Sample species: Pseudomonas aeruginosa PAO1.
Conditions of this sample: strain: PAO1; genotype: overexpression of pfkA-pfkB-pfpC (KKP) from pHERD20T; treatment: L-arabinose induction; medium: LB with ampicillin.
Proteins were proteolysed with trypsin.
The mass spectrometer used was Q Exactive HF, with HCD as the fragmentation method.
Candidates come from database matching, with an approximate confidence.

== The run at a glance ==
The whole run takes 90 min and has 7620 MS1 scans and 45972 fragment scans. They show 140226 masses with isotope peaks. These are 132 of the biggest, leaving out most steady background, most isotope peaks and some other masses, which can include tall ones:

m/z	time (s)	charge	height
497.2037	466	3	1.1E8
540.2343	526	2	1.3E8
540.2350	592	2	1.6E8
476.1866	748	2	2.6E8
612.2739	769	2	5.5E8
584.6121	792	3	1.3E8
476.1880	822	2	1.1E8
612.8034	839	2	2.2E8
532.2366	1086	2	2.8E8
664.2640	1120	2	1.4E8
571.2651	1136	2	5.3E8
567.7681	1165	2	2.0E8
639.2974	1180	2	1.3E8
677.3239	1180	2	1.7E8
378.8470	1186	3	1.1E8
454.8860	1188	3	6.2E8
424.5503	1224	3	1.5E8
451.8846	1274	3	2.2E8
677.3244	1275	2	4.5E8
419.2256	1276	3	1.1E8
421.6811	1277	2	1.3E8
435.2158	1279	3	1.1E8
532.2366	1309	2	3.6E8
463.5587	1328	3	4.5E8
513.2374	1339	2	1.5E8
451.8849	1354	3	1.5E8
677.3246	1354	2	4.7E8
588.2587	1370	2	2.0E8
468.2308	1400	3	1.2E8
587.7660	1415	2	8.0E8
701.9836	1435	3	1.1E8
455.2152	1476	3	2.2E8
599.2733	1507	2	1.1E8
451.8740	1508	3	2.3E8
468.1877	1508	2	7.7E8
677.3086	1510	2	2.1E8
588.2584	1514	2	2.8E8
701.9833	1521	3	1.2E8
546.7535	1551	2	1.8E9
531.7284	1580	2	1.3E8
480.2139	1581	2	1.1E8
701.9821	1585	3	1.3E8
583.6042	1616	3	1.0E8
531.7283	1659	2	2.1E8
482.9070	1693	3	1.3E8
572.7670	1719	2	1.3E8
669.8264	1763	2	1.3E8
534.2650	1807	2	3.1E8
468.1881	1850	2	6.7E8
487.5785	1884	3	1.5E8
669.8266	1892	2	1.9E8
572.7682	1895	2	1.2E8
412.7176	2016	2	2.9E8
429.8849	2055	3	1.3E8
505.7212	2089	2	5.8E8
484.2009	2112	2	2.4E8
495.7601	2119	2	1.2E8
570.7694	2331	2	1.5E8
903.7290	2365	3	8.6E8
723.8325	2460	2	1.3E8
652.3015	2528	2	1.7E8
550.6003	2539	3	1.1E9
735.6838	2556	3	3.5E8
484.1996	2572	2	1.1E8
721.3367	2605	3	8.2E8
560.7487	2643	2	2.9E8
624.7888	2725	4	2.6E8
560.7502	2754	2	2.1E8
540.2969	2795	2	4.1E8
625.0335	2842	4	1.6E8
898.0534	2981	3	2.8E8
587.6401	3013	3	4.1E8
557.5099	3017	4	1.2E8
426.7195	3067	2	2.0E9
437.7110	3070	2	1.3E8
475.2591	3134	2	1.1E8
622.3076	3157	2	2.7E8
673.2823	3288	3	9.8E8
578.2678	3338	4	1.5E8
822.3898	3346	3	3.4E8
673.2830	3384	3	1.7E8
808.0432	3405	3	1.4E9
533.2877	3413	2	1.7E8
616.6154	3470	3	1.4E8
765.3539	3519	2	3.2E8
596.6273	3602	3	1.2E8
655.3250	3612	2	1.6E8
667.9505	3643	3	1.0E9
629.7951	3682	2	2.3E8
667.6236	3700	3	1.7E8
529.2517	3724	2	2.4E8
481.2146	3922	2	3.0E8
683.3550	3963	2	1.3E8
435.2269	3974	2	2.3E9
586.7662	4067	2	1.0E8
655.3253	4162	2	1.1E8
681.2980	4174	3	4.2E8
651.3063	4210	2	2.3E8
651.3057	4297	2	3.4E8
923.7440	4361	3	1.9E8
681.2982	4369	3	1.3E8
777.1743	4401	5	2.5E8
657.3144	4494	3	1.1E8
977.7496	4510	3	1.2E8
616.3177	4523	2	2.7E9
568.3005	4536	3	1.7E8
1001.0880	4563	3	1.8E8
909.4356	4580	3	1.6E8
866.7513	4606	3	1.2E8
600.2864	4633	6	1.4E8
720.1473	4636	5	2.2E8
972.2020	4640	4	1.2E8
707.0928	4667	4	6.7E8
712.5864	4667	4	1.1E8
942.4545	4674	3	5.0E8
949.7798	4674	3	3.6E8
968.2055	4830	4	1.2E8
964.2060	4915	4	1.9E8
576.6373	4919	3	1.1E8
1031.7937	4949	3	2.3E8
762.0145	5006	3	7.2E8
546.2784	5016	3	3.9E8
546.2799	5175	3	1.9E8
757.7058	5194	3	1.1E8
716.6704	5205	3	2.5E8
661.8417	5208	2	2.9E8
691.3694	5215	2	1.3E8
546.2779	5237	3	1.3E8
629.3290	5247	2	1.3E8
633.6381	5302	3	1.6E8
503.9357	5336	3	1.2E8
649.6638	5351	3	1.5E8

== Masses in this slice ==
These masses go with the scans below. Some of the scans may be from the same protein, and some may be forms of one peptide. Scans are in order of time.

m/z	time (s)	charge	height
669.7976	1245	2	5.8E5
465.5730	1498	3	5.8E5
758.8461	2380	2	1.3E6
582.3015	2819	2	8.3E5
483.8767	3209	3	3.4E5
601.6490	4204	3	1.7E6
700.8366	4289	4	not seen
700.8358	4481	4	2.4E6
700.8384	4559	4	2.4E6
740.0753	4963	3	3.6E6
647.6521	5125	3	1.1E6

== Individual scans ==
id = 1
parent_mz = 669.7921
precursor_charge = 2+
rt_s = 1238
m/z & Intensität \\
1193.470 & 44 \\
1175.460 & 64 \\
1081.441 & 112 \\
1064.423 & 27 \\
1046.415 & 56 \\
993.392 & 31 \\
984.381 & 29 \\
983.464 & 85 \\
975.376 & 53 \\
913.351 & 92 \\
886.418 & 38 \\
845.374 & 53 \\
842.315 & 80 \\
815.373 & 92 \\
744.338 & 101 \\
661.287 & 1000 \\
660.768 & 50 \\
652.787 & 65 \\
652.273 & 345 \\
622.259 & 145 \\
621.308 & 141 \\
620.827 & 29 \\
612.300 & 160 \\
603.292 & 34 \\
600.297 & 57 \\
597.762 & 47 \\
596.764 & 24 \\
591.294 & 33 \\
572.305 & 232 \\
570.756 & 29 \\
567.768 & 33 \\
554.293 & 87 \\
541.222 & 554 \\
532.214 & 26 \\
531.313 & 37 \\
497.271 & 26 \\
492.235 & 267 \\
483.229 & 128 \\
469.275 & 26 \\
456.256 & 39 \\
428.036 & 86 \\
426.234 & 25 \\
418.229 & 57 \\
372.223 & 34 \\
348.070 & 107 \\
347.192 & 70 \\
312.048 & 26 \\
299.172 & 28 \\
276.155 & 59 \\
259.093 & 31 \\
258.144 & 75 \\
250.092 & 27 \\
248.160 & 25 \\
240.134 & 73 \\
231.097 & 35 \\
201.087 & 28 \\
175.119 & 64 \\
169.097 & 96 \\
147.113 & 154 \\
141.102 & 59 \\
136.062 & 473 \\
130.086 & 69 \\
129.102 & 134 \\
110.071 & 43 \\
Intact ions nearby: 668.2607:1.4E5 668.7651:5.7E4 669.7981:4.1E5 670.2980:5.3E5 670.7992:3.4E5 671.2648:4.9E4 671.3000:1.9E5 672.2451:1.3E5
Shortlist:
  SGLPAAGS(ph)SNNQR	toss-up, 55%
  SGLPAAGSS(ph)NNQR	toss-up, 40%
Protein: Anaerobically-induced outer membrane porin OprE (oprE, G3XDA5)
Assignments under the best match: 541.222 is y10^2, 492.235 is y10-H3PO4^2, 1081.441 is y10, 744.338 is y7-H3PO4, 169.097 is PA internal, 815.373 is y8-H3PO4, 913.351 is y8, 554.293 is b7, 983.464 is y10-H3PO4, 842.315 is y7, 258.144 is b3, 240.134 is b3-H2O, 175.119 is y1, 141.102 is PA-CO internal, 597.762 is y11^2, 886.418 is y9-H3PO4, 984.381 is y9, 1064.423 is y10-NH3, 532.214 is y10-H2O^2, 469.275 is a6, 497.271 is b6, 426.234 is b5

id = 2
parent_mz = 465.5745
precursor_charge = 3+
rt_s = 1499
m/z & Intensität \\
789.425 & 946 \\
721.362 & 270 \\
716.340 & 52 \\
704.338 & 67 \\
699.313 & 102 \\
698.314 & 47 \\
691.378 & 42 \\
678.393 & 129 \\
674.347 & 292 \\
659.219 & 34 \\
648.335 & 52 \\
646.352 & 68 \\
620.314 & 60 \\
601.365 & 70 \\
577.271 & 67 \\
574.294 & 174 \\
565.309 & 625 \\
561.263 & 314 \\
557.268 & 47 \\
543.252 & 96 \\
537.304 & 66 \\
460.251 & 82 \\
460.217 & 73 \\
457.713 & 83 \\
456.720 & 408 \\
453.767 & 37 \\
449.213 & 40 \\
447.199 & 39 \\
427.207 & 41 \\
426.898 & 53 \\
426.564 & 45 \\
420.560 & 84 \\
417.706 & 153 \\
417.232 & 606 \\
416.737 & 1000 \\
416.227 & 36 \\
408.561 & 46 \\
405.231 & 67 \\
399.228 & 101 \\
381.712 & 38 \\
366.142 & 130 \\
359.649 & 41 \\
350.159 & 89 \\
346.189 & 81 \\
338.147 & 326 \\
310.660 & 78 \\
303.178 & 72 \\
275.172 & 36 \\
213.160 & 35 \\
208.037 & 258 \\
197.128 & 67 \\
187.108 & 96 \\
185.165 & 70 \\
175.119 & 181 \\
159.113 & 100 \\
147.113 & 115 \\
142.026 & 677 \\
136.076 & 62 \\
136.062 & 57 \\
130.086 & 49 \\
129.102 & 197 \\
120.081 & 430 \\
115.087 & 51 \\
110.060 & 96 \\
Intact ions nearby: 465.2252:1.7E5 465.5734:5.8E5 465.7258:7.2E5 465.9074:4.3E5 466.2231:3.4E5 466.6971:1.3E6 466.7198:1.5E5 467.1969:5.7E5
Shortlist:
  SRSETLFNNAQK	near certain, 99%
Protein: Glutamate-1-semialdehyde 2,1-aminomutase (hemL, P48247)
Assignments: 120.081 is imm(F), 561.263 is b5, 674.347 is b6, 721.362 is y6, 129.102 is y1-H2O, 574.294 is y5, 147.113 is y1, 543.252 is b5-H2O, 460.251 is y4, 460.217 is b4, 303.178 is a3, 646.352 is a6, 704.338 is y6-NH3, 130.086 is y1-NH3, 557.268 is y5-NH3, 447.199 is FNNA internal, 275.172 is y2

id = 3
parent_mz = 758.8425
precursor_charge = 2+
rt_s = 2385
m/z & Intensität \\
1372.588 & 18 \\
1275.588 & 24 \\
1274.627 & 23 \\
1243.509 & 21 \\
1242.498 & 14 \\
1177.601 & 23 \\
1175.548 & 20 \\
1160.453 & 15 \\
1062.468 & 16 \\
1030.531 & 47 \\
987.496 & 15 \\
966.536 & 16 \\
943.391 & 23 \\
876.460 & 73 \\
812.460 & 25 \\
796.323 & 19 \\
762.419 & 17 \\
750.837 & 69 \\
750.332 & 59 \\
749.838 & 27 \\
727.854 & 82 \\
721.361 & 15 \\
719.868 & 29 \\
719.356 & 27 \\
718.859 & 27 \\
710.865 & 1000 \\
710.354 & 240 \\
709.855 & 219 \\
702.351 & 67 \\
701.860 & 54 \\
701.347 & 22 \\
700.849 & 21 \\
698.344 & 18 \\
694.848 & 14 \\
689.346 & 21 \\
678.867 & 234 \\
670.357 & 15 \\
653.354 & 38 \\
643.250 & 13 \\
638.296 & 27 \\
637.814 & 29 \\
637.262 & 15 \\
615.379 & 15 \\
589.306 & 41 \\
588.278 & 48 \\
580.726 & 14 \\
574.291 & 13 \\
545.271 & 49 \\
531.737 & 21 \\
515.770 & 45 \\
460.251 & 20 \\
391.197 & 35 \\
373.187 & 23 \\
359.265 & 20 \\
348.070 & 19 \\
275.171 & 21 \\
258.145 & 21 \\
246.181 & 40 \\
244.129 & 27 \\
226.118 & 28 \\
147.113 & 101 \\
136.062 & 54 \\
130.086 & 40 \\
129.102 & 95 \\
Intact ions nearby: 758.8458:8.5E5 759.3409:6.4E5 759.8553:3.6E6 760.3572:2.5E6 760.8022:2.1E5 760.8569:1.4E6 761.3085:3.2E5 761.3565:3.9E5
Relative to scan 2, this peptide measures about 121.97 Da heavier. Shared peaks include that scan's y1, y2, y4, y5 and y6. Shifted by that mass: that scan's b6 to 796.323.
Shortlist:
  (ac)-SRSET(ph)LFNNAQK	likely, 75%
  (ac)-S(ph)RSETLFNNAQK	long shot, 10%
  (ac)-SRS(ph)ETLFNNAQK	long shot, 10%
Protein: Glutamate-1-semialdehyde 2,1-aminomutase (hemL, P48247)
Assignments under the best match: 710.354 is prec-H3PO4^2 M+1, 709.855 is prec-H3PO4^2, 147.113 is y1, 129.102 is y1-H2O, 750.837 is prec-NH3^2 M+1, 750.332 is prec-NH3^2, 130.086 is y1-NH3, 749.838 is prec-H2O^2, 943.391 is b7, 373.187 is b3, 258.145 is y2-NH3, 275.171 is y2, 460.251 is y4, 796.323 is b6, 698.344 is b6-H3PO4, 721.361 is y6, 574.291 is y5

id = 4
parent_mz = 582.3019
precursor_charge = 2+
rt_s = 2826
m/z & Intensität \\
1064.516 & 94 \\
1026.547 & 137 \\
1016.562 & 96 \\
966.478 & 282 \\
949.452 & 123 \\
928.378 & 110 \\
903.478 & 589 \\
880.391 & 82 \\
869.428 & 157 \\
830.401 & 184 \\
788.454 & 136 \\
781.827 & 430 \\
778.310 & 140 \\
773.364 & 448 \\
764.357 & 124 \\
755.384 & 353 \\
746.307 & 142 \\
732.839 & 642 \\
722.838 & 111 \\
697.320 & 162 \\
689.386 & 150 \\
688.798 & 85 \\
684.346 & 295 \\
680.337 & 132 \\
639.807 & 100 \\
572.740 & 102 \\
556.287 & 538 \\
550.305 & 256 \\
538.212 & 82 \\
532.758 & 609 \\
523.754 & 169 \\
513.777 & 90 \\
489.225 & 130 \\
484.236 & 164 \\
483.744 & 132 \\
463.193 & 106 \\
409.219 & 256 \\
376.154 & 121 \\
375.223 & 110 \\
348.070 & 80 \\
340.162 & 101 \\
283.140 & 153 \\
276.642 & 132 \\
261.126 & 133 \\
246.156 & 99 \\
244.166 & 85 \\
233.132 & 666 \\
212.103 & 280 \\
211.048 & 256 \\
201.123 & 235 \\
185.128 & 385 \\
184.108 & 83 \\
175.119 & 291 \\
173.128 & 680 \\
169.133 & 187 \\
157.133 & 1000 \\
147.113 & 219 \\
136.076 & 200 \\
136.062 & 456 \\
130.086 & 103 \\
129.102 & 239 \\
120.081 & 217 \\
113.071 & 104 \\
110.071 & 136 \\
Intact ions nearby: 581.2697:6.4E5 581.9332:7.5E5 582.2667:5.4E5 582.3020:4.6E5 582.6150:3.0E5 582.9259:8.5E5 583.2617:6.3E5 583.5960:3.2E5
Shortlist:
  M(ox)IDVNTVVEK	near certain, 99%
Protein: UDP-N-acetyl-D-glucosamine 6-dehydrogenase (wbpA, G3XD94)
Assignments: 233.132 is a2, 903.478 is y8, 550.305 is prec-CH4SO^2, 129.102 is y1-H2O, 147.113 is y1, 689.386 is y6, 788.454 is y7, 261.126 is b2, 376.154 is b3, 375.223 is y3, 130.086 is y1-NH3, 1016.562 is y9

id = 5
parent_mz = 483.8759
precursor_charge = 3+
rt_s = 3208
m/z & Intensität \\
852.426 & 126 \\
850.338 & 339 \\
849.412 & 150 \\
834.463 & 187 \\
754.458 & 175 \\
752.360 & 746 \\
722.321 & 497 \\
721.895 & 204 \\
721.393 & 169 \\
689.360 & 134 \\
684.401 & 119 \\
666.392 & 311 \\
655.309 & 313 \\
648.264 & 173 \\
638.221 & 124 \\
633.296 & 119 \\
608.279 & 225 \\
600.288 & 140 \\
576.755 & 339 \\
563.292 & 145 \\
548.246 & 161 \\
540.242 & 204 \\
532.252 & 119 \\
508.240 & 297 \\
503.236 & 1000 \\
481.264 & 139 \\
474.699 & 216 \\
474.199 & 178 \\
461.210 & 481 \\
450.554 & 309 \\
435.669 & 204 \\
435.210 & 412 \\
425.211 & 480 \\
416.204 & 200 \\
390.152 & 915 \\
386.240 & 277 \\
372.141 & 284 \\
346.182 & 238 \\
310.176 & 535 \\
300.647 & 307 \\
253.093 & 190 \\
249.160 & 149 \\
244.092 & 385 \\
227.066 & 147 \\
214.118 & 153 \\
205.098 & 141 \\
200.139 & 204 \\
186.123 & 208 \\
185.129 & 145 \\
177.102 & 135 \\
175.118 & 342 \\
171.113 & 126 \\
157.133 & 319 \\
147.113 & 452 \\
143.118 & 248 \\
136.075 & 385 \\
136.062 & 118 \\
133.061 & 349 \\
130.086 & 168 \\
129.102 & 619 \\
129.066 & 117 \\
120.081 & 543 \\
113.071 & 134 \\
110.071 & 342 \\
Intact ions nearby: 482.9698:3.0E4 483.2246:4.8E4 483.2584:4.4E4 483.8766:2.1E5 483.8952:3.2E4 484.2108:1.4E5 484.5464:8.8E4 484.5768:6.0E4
Shortlist:
  DHHLPPFT(ph)DYK	near certain, 99%
Protein: Putrescine--pyruvate aminotransferase (spuC, Q9I6J2)
Assignments: 503.236 is b4, 390.152 is b3, 752.360 is y6-H3PO4, 129.102 is y1-H2O, 120.081 is imm(F), 310.176 is y2, 147.113 is y1, 136.075 is imm(Y), 110.071 is imm(H), 850.338 is y6, 655.309 is y5-H3PO4, 300.647 is b5^2, 508.240 is y4-H3PO4, 372.141 is b3-H2O, 253.093 is b2, 474.199 is y7^2, 130.086 is y1-NH3, 849.412 is y7-H3PO4, 600.288 is b5, 638.221 is PPFT(ph)D internal

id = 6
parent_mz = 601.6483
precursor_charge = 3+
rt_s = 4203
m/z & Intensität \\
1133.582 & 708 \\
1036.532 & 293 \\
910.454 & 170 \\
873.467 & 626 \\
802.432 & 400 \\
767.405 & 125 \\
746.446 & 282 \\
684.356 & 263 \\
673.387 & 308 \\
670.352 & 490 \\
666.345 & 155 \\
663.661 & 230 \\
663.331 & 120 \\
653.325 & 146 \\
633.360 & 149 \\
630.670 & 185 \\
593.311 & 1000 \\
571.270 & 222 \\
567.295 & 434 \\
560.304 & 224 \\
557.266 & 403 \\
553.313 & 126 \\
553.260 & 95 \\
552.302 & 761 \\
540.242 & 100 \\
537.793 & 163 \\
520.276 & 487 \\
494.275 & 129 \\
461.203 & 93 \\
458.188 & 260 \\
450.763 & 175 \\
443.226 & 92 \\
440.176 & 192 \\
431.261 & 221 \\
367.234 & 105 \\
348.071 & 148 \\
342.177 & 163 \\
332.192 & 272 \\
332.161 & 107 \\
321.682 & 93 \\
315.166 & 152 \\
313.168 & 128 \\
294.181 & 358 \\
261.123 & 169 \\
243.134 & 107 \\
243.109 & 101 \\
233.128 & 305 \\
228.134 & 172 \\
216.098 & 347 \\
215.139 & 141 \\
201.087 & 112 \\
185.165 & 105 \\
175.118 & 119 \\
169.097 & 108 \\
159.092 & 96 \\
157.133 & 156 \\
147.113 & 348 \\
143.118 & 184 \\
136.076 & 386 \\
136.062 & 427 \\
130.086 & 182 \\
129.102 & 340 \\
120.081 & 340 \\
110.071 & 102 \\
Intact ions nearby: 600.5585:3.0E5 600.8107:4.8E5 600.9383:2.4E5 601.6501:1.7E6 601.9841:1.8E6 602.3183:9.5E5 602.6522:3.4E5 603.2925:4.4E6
Shortlist:
  SQVQNIPYAELEVGQK	near certain, 99%
Protein: MaoC-like domain-containing protein (PA3302, G3XD52)
Assignments: 1133.582 is y10, 873.467 is y8, 670.352 is b6, 567.295 is y10^2, 557.266 is b5, 802.432 is y7, 136.076 is imm(Y), 147.113 is y1, 216.098 is b2, 129.102 is y1-H2O, 673.387 is y6, 1036.532 is y9, 332.192 is y3, 560.304 is y5, 431.261 is y4, 130.086 is y1-NH3, 342.177 is VQN internal, 315.166 is b3, 653.325 is b6-NH3, 767.405 is b7, 332.161 is PYA internal, 540.242 is b5-NH3, 461.203 is PYAE internal, 443.226 is b4

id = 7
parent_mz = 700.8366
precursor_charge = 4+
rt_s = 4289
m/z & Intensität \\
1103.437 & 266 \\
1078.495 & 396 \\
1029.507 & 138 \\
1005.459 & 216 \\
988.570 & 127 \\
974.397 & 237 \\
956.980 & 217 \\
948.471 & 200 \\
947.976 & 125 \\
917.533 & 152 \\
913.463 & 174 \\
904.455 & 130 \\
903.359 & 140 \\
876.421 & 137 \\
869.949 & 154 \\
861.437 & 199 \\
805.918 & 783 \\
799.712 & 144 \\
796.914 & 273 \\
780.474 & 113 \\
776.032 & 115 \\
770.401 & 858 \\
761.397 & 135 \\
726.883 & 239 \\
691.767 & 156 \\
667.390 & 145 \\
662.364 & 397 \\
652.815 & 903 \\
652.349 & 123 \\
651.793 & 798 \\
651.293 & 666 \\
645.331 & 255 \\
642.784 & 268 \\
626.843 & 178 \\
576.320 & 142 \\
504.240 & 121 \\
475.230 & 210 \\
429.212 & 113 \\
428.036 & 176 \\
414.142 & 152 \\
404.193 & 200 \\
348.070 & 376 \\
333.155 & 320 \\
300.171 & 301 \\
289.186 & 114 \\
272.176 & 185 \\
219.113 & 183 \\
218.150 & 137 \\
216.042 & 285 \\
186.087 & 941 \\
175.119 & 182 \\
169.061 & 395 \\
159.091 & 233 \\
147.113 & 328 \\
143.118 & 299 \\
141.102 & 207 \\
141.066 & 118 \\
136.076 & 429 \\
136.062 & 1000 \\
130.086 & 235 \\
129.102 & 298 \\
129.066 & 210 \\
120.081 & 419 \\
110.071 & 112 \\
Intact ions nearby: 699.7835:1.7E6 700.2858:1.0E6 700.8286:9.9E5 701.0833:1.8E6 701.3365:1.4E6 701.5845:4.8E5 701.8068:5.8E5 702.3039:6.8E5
Shortlist:
  GQFAAGIYSS(ph)QASEATYAHLHQLAAK	toss-up, 45%
  GQFAAGIYS(ph)SQASEATYAHLHQLAAK	toss-up, 40%
  GQFAAGIY(ph)SSQASEATYAHLHQLAAK	long shot, 15%
Protein: Aminoglycoside phosphotransferase domain-containing protein (PA4701, Q9HV96)
Assignments under the best match: 186.087 is b2, 770.401 is y14^2, 805.918 is y15^2, 136.076 is imm(Y), 120.081 is imm(F), 662.364 is y12^2, 1078.495 is y19^2, 169.061 is b2-NH3, 147.113 is y1, 333.155 is b3, 129.102 is y1-H2O, 796.914 is y15-H2O^2, 645.331 is b7, 726.883 is y13^2, 130.086 is y1-NH3, 475.230 is b5, 129.066 is AG internal, 404.193 is b4, 948.471 is y18-H3PO4^2 M+1, 861.437 is y16-NH3^2, 219.113 is FA internal, 626.843 is y11^2, 869.949 is y16^2, 917.533 is y8, 667.390 is y6, 799.712 is y22^3, 576.320 is y10^2, 1029.507 is y19-H3PO4^2, 218.150 is y2, 761.397 is y14-H2O^2, 904.455 is y17-H3PO4^2, 988.570 is y9, 947.976 is y18-H3PO4^2, 776.032 is y21^3, 289.186 is y3, 780.474 is y7, 110.071 is imm(H)

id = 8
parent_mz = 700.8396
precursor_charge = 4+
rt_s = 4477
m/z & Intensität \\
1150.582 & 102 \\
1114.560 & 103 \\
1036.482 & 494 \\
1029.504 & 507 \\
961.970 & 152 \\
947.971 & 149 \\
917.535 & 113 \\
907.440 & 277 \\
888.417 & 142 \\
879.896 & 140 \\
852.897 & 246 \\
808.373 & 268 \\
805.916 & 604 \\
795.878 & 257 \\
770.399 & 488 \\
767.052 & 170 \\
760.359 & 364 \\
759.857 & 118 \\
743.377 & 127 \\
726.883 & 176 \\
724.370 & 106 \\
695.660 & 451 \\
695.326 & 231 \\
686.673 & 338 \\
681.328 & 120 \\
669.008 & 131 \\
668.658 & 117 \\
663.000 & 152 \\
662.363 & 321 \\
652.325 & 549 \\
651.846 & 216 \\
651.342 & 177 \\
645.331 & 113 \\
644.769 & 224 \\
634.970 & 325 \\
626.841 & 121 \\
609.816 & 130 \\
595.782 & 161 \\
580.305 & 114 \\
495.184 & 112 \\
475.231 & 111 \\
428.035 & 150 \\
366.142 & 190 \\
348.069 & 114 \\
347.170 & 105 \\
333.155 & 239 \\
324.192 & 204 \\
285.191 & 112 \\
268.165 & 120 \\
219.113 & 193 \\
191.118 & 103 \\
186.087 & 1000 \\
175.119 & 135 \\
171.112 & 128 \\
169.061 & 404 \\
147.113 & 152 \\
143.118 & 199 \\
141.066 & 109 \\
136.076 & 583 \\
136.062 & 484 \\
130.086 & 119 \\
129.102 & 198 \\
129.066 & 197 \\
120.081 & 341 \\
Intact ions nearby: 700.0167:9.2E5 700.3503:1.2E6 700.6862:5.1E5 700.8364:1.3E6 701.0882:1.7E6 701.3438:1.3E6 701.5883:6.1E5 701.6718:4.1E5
Shortlist:
  GQFAAGIYS(ph)SQASEATYAHLHQLAAK	toss-up, 55%
  GQFAAGIYSS(ph)QASEATYAHLHQLAAK	long shot, 35%
Protein: Aminoglycoside phosphotransferase domain-containing protein (PA4701, Q9HV96)
Assignments under the best match: 186.087 is b2, 805.916 is y15^2, 136.076 is imm(Y), 1029.504 is y19-H3PO4^2, 770.399 is y14^2, 169.061 is b2-NH3, 120.081 is imm(F), 662.363 is y12^2, 333.155 is b3, 129.102 is y1-H2O, 726.883 is y13^2, 147.113 is y1, 947.971 is y18-H3PO4^2, 626.841 is y11^2, 130.086 is y1-NH3, 580.305 is y16^3, 645.331 is b7, 917.535 is y8, 475.231 is b5, 347.170 is QFA internal, 1114.560 is y21-H3PO4^2

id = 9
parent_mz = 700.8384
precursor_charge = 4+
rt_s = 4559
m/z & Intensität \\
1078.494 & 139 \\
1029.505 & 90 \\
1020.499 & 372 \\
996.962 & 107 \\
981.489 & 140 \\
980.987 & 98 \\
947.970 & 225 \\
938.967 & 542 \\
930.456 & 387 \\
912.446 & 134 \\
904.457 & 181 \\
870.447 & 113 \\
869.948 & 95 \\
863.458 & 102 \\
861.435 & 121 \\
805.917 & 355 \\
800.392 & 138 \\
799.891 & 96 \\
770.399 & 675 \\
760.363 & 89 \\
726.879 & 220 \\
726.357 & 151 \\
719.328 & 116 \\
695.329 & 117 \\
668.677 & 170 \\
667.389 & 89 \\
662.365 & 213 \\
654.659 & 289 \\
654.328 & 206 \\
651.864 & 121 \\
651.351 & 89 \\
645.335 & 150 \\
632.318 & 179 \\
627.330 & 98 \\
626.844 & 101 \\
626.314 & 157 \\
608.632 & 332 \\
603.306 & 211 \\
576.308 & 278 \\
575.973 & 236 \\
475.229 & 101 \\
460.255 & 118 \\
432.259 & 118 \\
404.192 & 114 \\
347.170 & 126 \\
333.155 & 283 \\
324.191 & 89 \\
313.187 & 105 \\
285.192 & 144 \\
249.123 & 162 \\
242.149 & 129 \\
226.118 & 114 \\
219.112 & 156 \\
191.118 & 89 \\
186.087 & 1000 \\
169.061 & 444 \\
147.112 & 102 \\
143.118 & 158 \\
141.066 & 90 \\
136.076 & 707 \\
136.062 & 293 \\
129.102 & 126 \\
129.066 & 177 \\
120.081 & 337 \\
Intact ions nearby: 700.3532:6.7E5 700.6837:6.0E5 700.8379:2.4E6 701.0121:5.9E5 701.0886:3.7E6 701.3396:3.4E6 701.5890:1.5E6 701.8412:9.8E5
Shortlist:
  GQFAAGIYSS(ph)QASEATYAHLHQLAAK	very likely, 90%
  GQFAAGIYS(ph)SQASEATYAHLHQLAAK	long shot, 10%
Protein: Aminoglycoside phosphotransferase domain-containing protein (PA4701, Q9HV96)
Assignments under the best match: 186.087 is b2, 136.076 is imm(Y), 770.399 is y14^2, 169.061 is b2-NH3, 805.917 is y15^2, 120.081 is imm(F), 333.155 is b3, 947.970 is y18-H3PO4^2, 726.879 is y13^2, 662.365 is y12^2, 904.457 is y17-H3PO4^2, 129.066 is AG internal, 219.112 is FA internal, 645.335 is b7, 1078.494 is y19^2, 242.149 is QL internal, 347.170 is QFA internal, 129.102 is y1-H2O, 861.435 is y16-NH3^2, 719.328 is y19^3, 404.192 is b4, 870.447 is y16^2 M+1, 996.962 is y18^2, 313.187 is QLA internal, 147.112 is y1, 475.229 is b5, 626.844 is y11^2, 627.330 is b7-H2O, 869.948 is y16^2, 1029.505 is y19-H3PO4^2, 667.389 is y6, 191.118 is FA-CO internal

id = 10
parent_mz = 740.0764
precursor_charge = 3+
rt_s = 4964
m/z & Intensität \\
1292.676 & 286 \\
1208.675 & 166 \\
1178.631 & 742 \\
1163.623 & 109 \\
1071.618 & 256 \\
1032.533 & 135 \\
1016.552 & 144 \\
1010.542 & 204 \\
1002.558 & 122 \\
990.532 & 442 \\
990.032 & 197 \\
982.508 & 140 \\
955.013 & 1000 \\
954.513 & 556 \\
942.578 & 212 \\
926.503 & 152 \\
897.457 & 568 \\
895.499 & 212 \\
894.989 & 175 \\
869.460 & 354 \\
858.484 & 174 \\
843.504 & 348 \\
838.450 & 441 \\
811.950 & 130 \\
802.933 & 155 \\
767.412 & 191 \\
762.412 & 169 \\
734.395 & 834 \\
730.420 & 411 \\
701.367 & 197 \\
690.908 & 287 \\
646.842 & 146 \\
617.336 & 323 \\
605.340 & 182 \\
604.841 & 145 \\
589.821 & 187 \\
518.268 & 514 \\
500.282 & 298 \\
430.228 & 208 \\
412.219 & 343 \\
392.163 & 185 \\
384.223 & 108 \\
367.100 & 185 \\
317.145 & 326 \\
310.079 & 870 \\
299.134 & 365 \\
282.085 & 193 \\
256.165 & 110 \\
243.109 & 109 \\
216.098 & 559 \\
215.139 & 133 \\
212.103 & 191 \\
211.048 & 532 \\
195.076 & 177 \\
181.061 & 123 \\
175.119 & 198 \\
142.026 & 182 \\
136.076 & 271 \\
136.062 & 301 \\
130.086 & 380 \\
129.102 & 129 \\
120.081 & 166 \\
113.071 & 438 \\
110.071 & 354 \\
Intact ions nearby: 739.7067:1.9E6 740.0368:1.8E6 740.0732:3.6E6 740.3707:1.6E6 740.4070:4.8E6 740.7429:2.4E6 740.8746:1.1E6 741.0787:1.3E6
Shortlist:
  SQTLIAALQNPALYPHPVER	near certain, 99%
Protein: Aminoglycoside phosphotransferase domain-containing protein (PA4701, Q9HV96)
Assignments: 734.395 is y6, 1178.631 is y10, 897.457 is y7, 216.098 is b2, 838.450 is y15^2, 299.134 is b3-H2O, 110.071 is imm(H), 412.219 is b4-H2O, 317.145 is b3, 500.282 is y4, 1292.676 is y11, 136.076 is imm(Y), 430.228 is b4, 1010.542 is y8, 175.119 is y1, 767.412 is y13^2, 589.821 is y10^2, 894.989 is y16^2, 802.933 is y14^2, 646.842 is y11^2, 256.165 is IAA internal, 384.223 is AALQ internal

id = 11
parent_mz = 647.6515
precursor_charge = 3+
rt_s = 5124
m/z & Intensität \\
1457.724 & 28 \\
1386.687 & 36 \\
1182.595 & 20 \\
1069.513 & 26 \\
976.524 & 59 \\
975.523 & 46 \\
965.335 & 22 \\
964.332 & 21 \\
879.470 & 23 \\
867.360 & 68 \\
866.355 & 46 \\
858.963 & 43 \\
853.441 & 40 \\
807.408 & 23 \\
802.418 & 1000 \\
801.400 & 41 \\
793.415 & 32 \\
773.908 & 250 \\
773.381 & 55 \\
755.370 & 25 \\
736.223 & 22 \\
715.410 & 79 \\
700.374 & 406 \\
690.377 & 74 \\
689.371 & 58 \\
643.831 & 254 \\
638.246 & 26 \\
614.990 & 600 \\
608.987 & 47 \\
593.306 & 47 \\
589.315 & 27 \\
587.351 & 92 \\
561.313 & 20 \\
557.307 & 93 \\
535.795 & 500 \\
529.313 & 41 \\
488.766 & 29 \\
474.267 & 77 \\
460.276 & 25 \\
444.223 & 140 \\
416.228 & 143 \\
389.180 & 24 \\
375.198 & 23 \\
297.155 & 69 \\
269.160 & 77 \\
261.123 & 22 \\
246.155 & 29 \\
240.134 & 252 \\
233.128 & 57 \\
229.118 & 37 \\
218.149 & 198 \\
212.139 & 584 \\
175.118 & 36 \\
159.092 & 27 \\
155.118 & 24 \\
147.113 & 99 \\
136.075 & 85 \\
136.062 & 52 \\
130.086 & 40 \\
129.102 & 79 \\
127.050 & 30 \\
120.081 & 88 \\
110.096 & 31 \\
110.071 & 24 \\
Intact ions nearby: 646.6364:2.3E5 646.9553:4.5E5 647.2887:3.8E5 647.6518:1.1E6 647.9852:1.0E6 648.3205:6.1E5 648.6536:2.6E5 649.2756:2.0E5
Shortlist:
  GS(ph)LGFLTDIRPDELEAK	near certain, 99%
Protein: NAD kinase (nadK, Q9HZC0)
Assignments: 802.418 is y14^2, 614.990 is prec-H3PO4^3, 535.795 is y9^2, 700.374 is y12^2, 643.831 is y11^2, 240.134 is b3-H3PO4, 773.908 is y13^2, 218.149 is y2, 444.223 is b5-H3PO4, 147.113 is y1, 557.307 is b6-H3PO4, 120.081 is imm(F), 129.102 is y1-H2O, 297.155 is b4-H3PO4, 773.381 is b8-H3PO4, 593.306 is y10^2, 858.963 is y15^2, 801.400 is y7, 130.086 is y1-NH3, 229.118 is DI internal, 793.415 is y14-H2O^2, 127.050 is b2-H3PO4, 589.315 is y5, 460.276 is y4

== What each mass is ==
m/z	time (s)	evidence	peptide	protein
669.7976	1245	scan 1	SGLPAAGS(ph)SNNQR (site uncertain)	oprE
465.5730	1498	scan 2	SRSETLFNNAQK	hemL
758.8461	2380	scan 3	(ac)-SRSET(ph)LFNNAQK (site uncertain)	hemL
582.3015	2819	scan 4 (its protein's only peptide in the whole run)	M(ox)IDVNTVVEK	wbpA (rests on one peptide)
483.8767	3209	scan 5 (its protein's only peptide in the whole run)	DHHLPPFT(ph)DYK	spuC (rests on one peptide)
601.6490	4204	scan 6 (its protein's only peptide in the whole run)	SQVQNIPYAELEVGQK	MaoC-like domain-containing protein (G3XD52) (rests on one peptide)
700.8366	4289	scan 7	GQFAAGIYSS(ph)QASEATYAHLHQLAAK (site uncertain)	Aminoglycoside phosphotransferase domain-containing protein (Q9HV96)
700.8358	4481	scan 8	GQFAAGIYS(ph)SQASEATYAHLHQLAAK (site uncertain)	Aminoglycoside phosphotransferase domain-containing protein (Q9HV96)
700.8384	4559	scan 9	GQFAAGIYSS(ph)QASEATYAHLHQLAAK (site uncertain)	Aminoglycoside phosphotransferase domain-containing protein (Q9HV96)
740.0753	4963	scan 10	SQTLIAALQNPALYPHPVER	Aminoglycoside phosphotransferase domain-containing protein (Q9HV96)
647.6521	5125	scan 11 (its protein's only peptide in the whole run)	GS(ph)LGFLTDIRPDELEAK	nadK (rests on one peptide)

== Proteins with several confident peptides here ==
- Scans 7, 8, 9 and 10: 2 peptides of Aminoglycoside phosphotransferase domain-containing protein (PA4701, Q9HV96). These scans cover residues 2-21 and 384-409 of its 520 residues.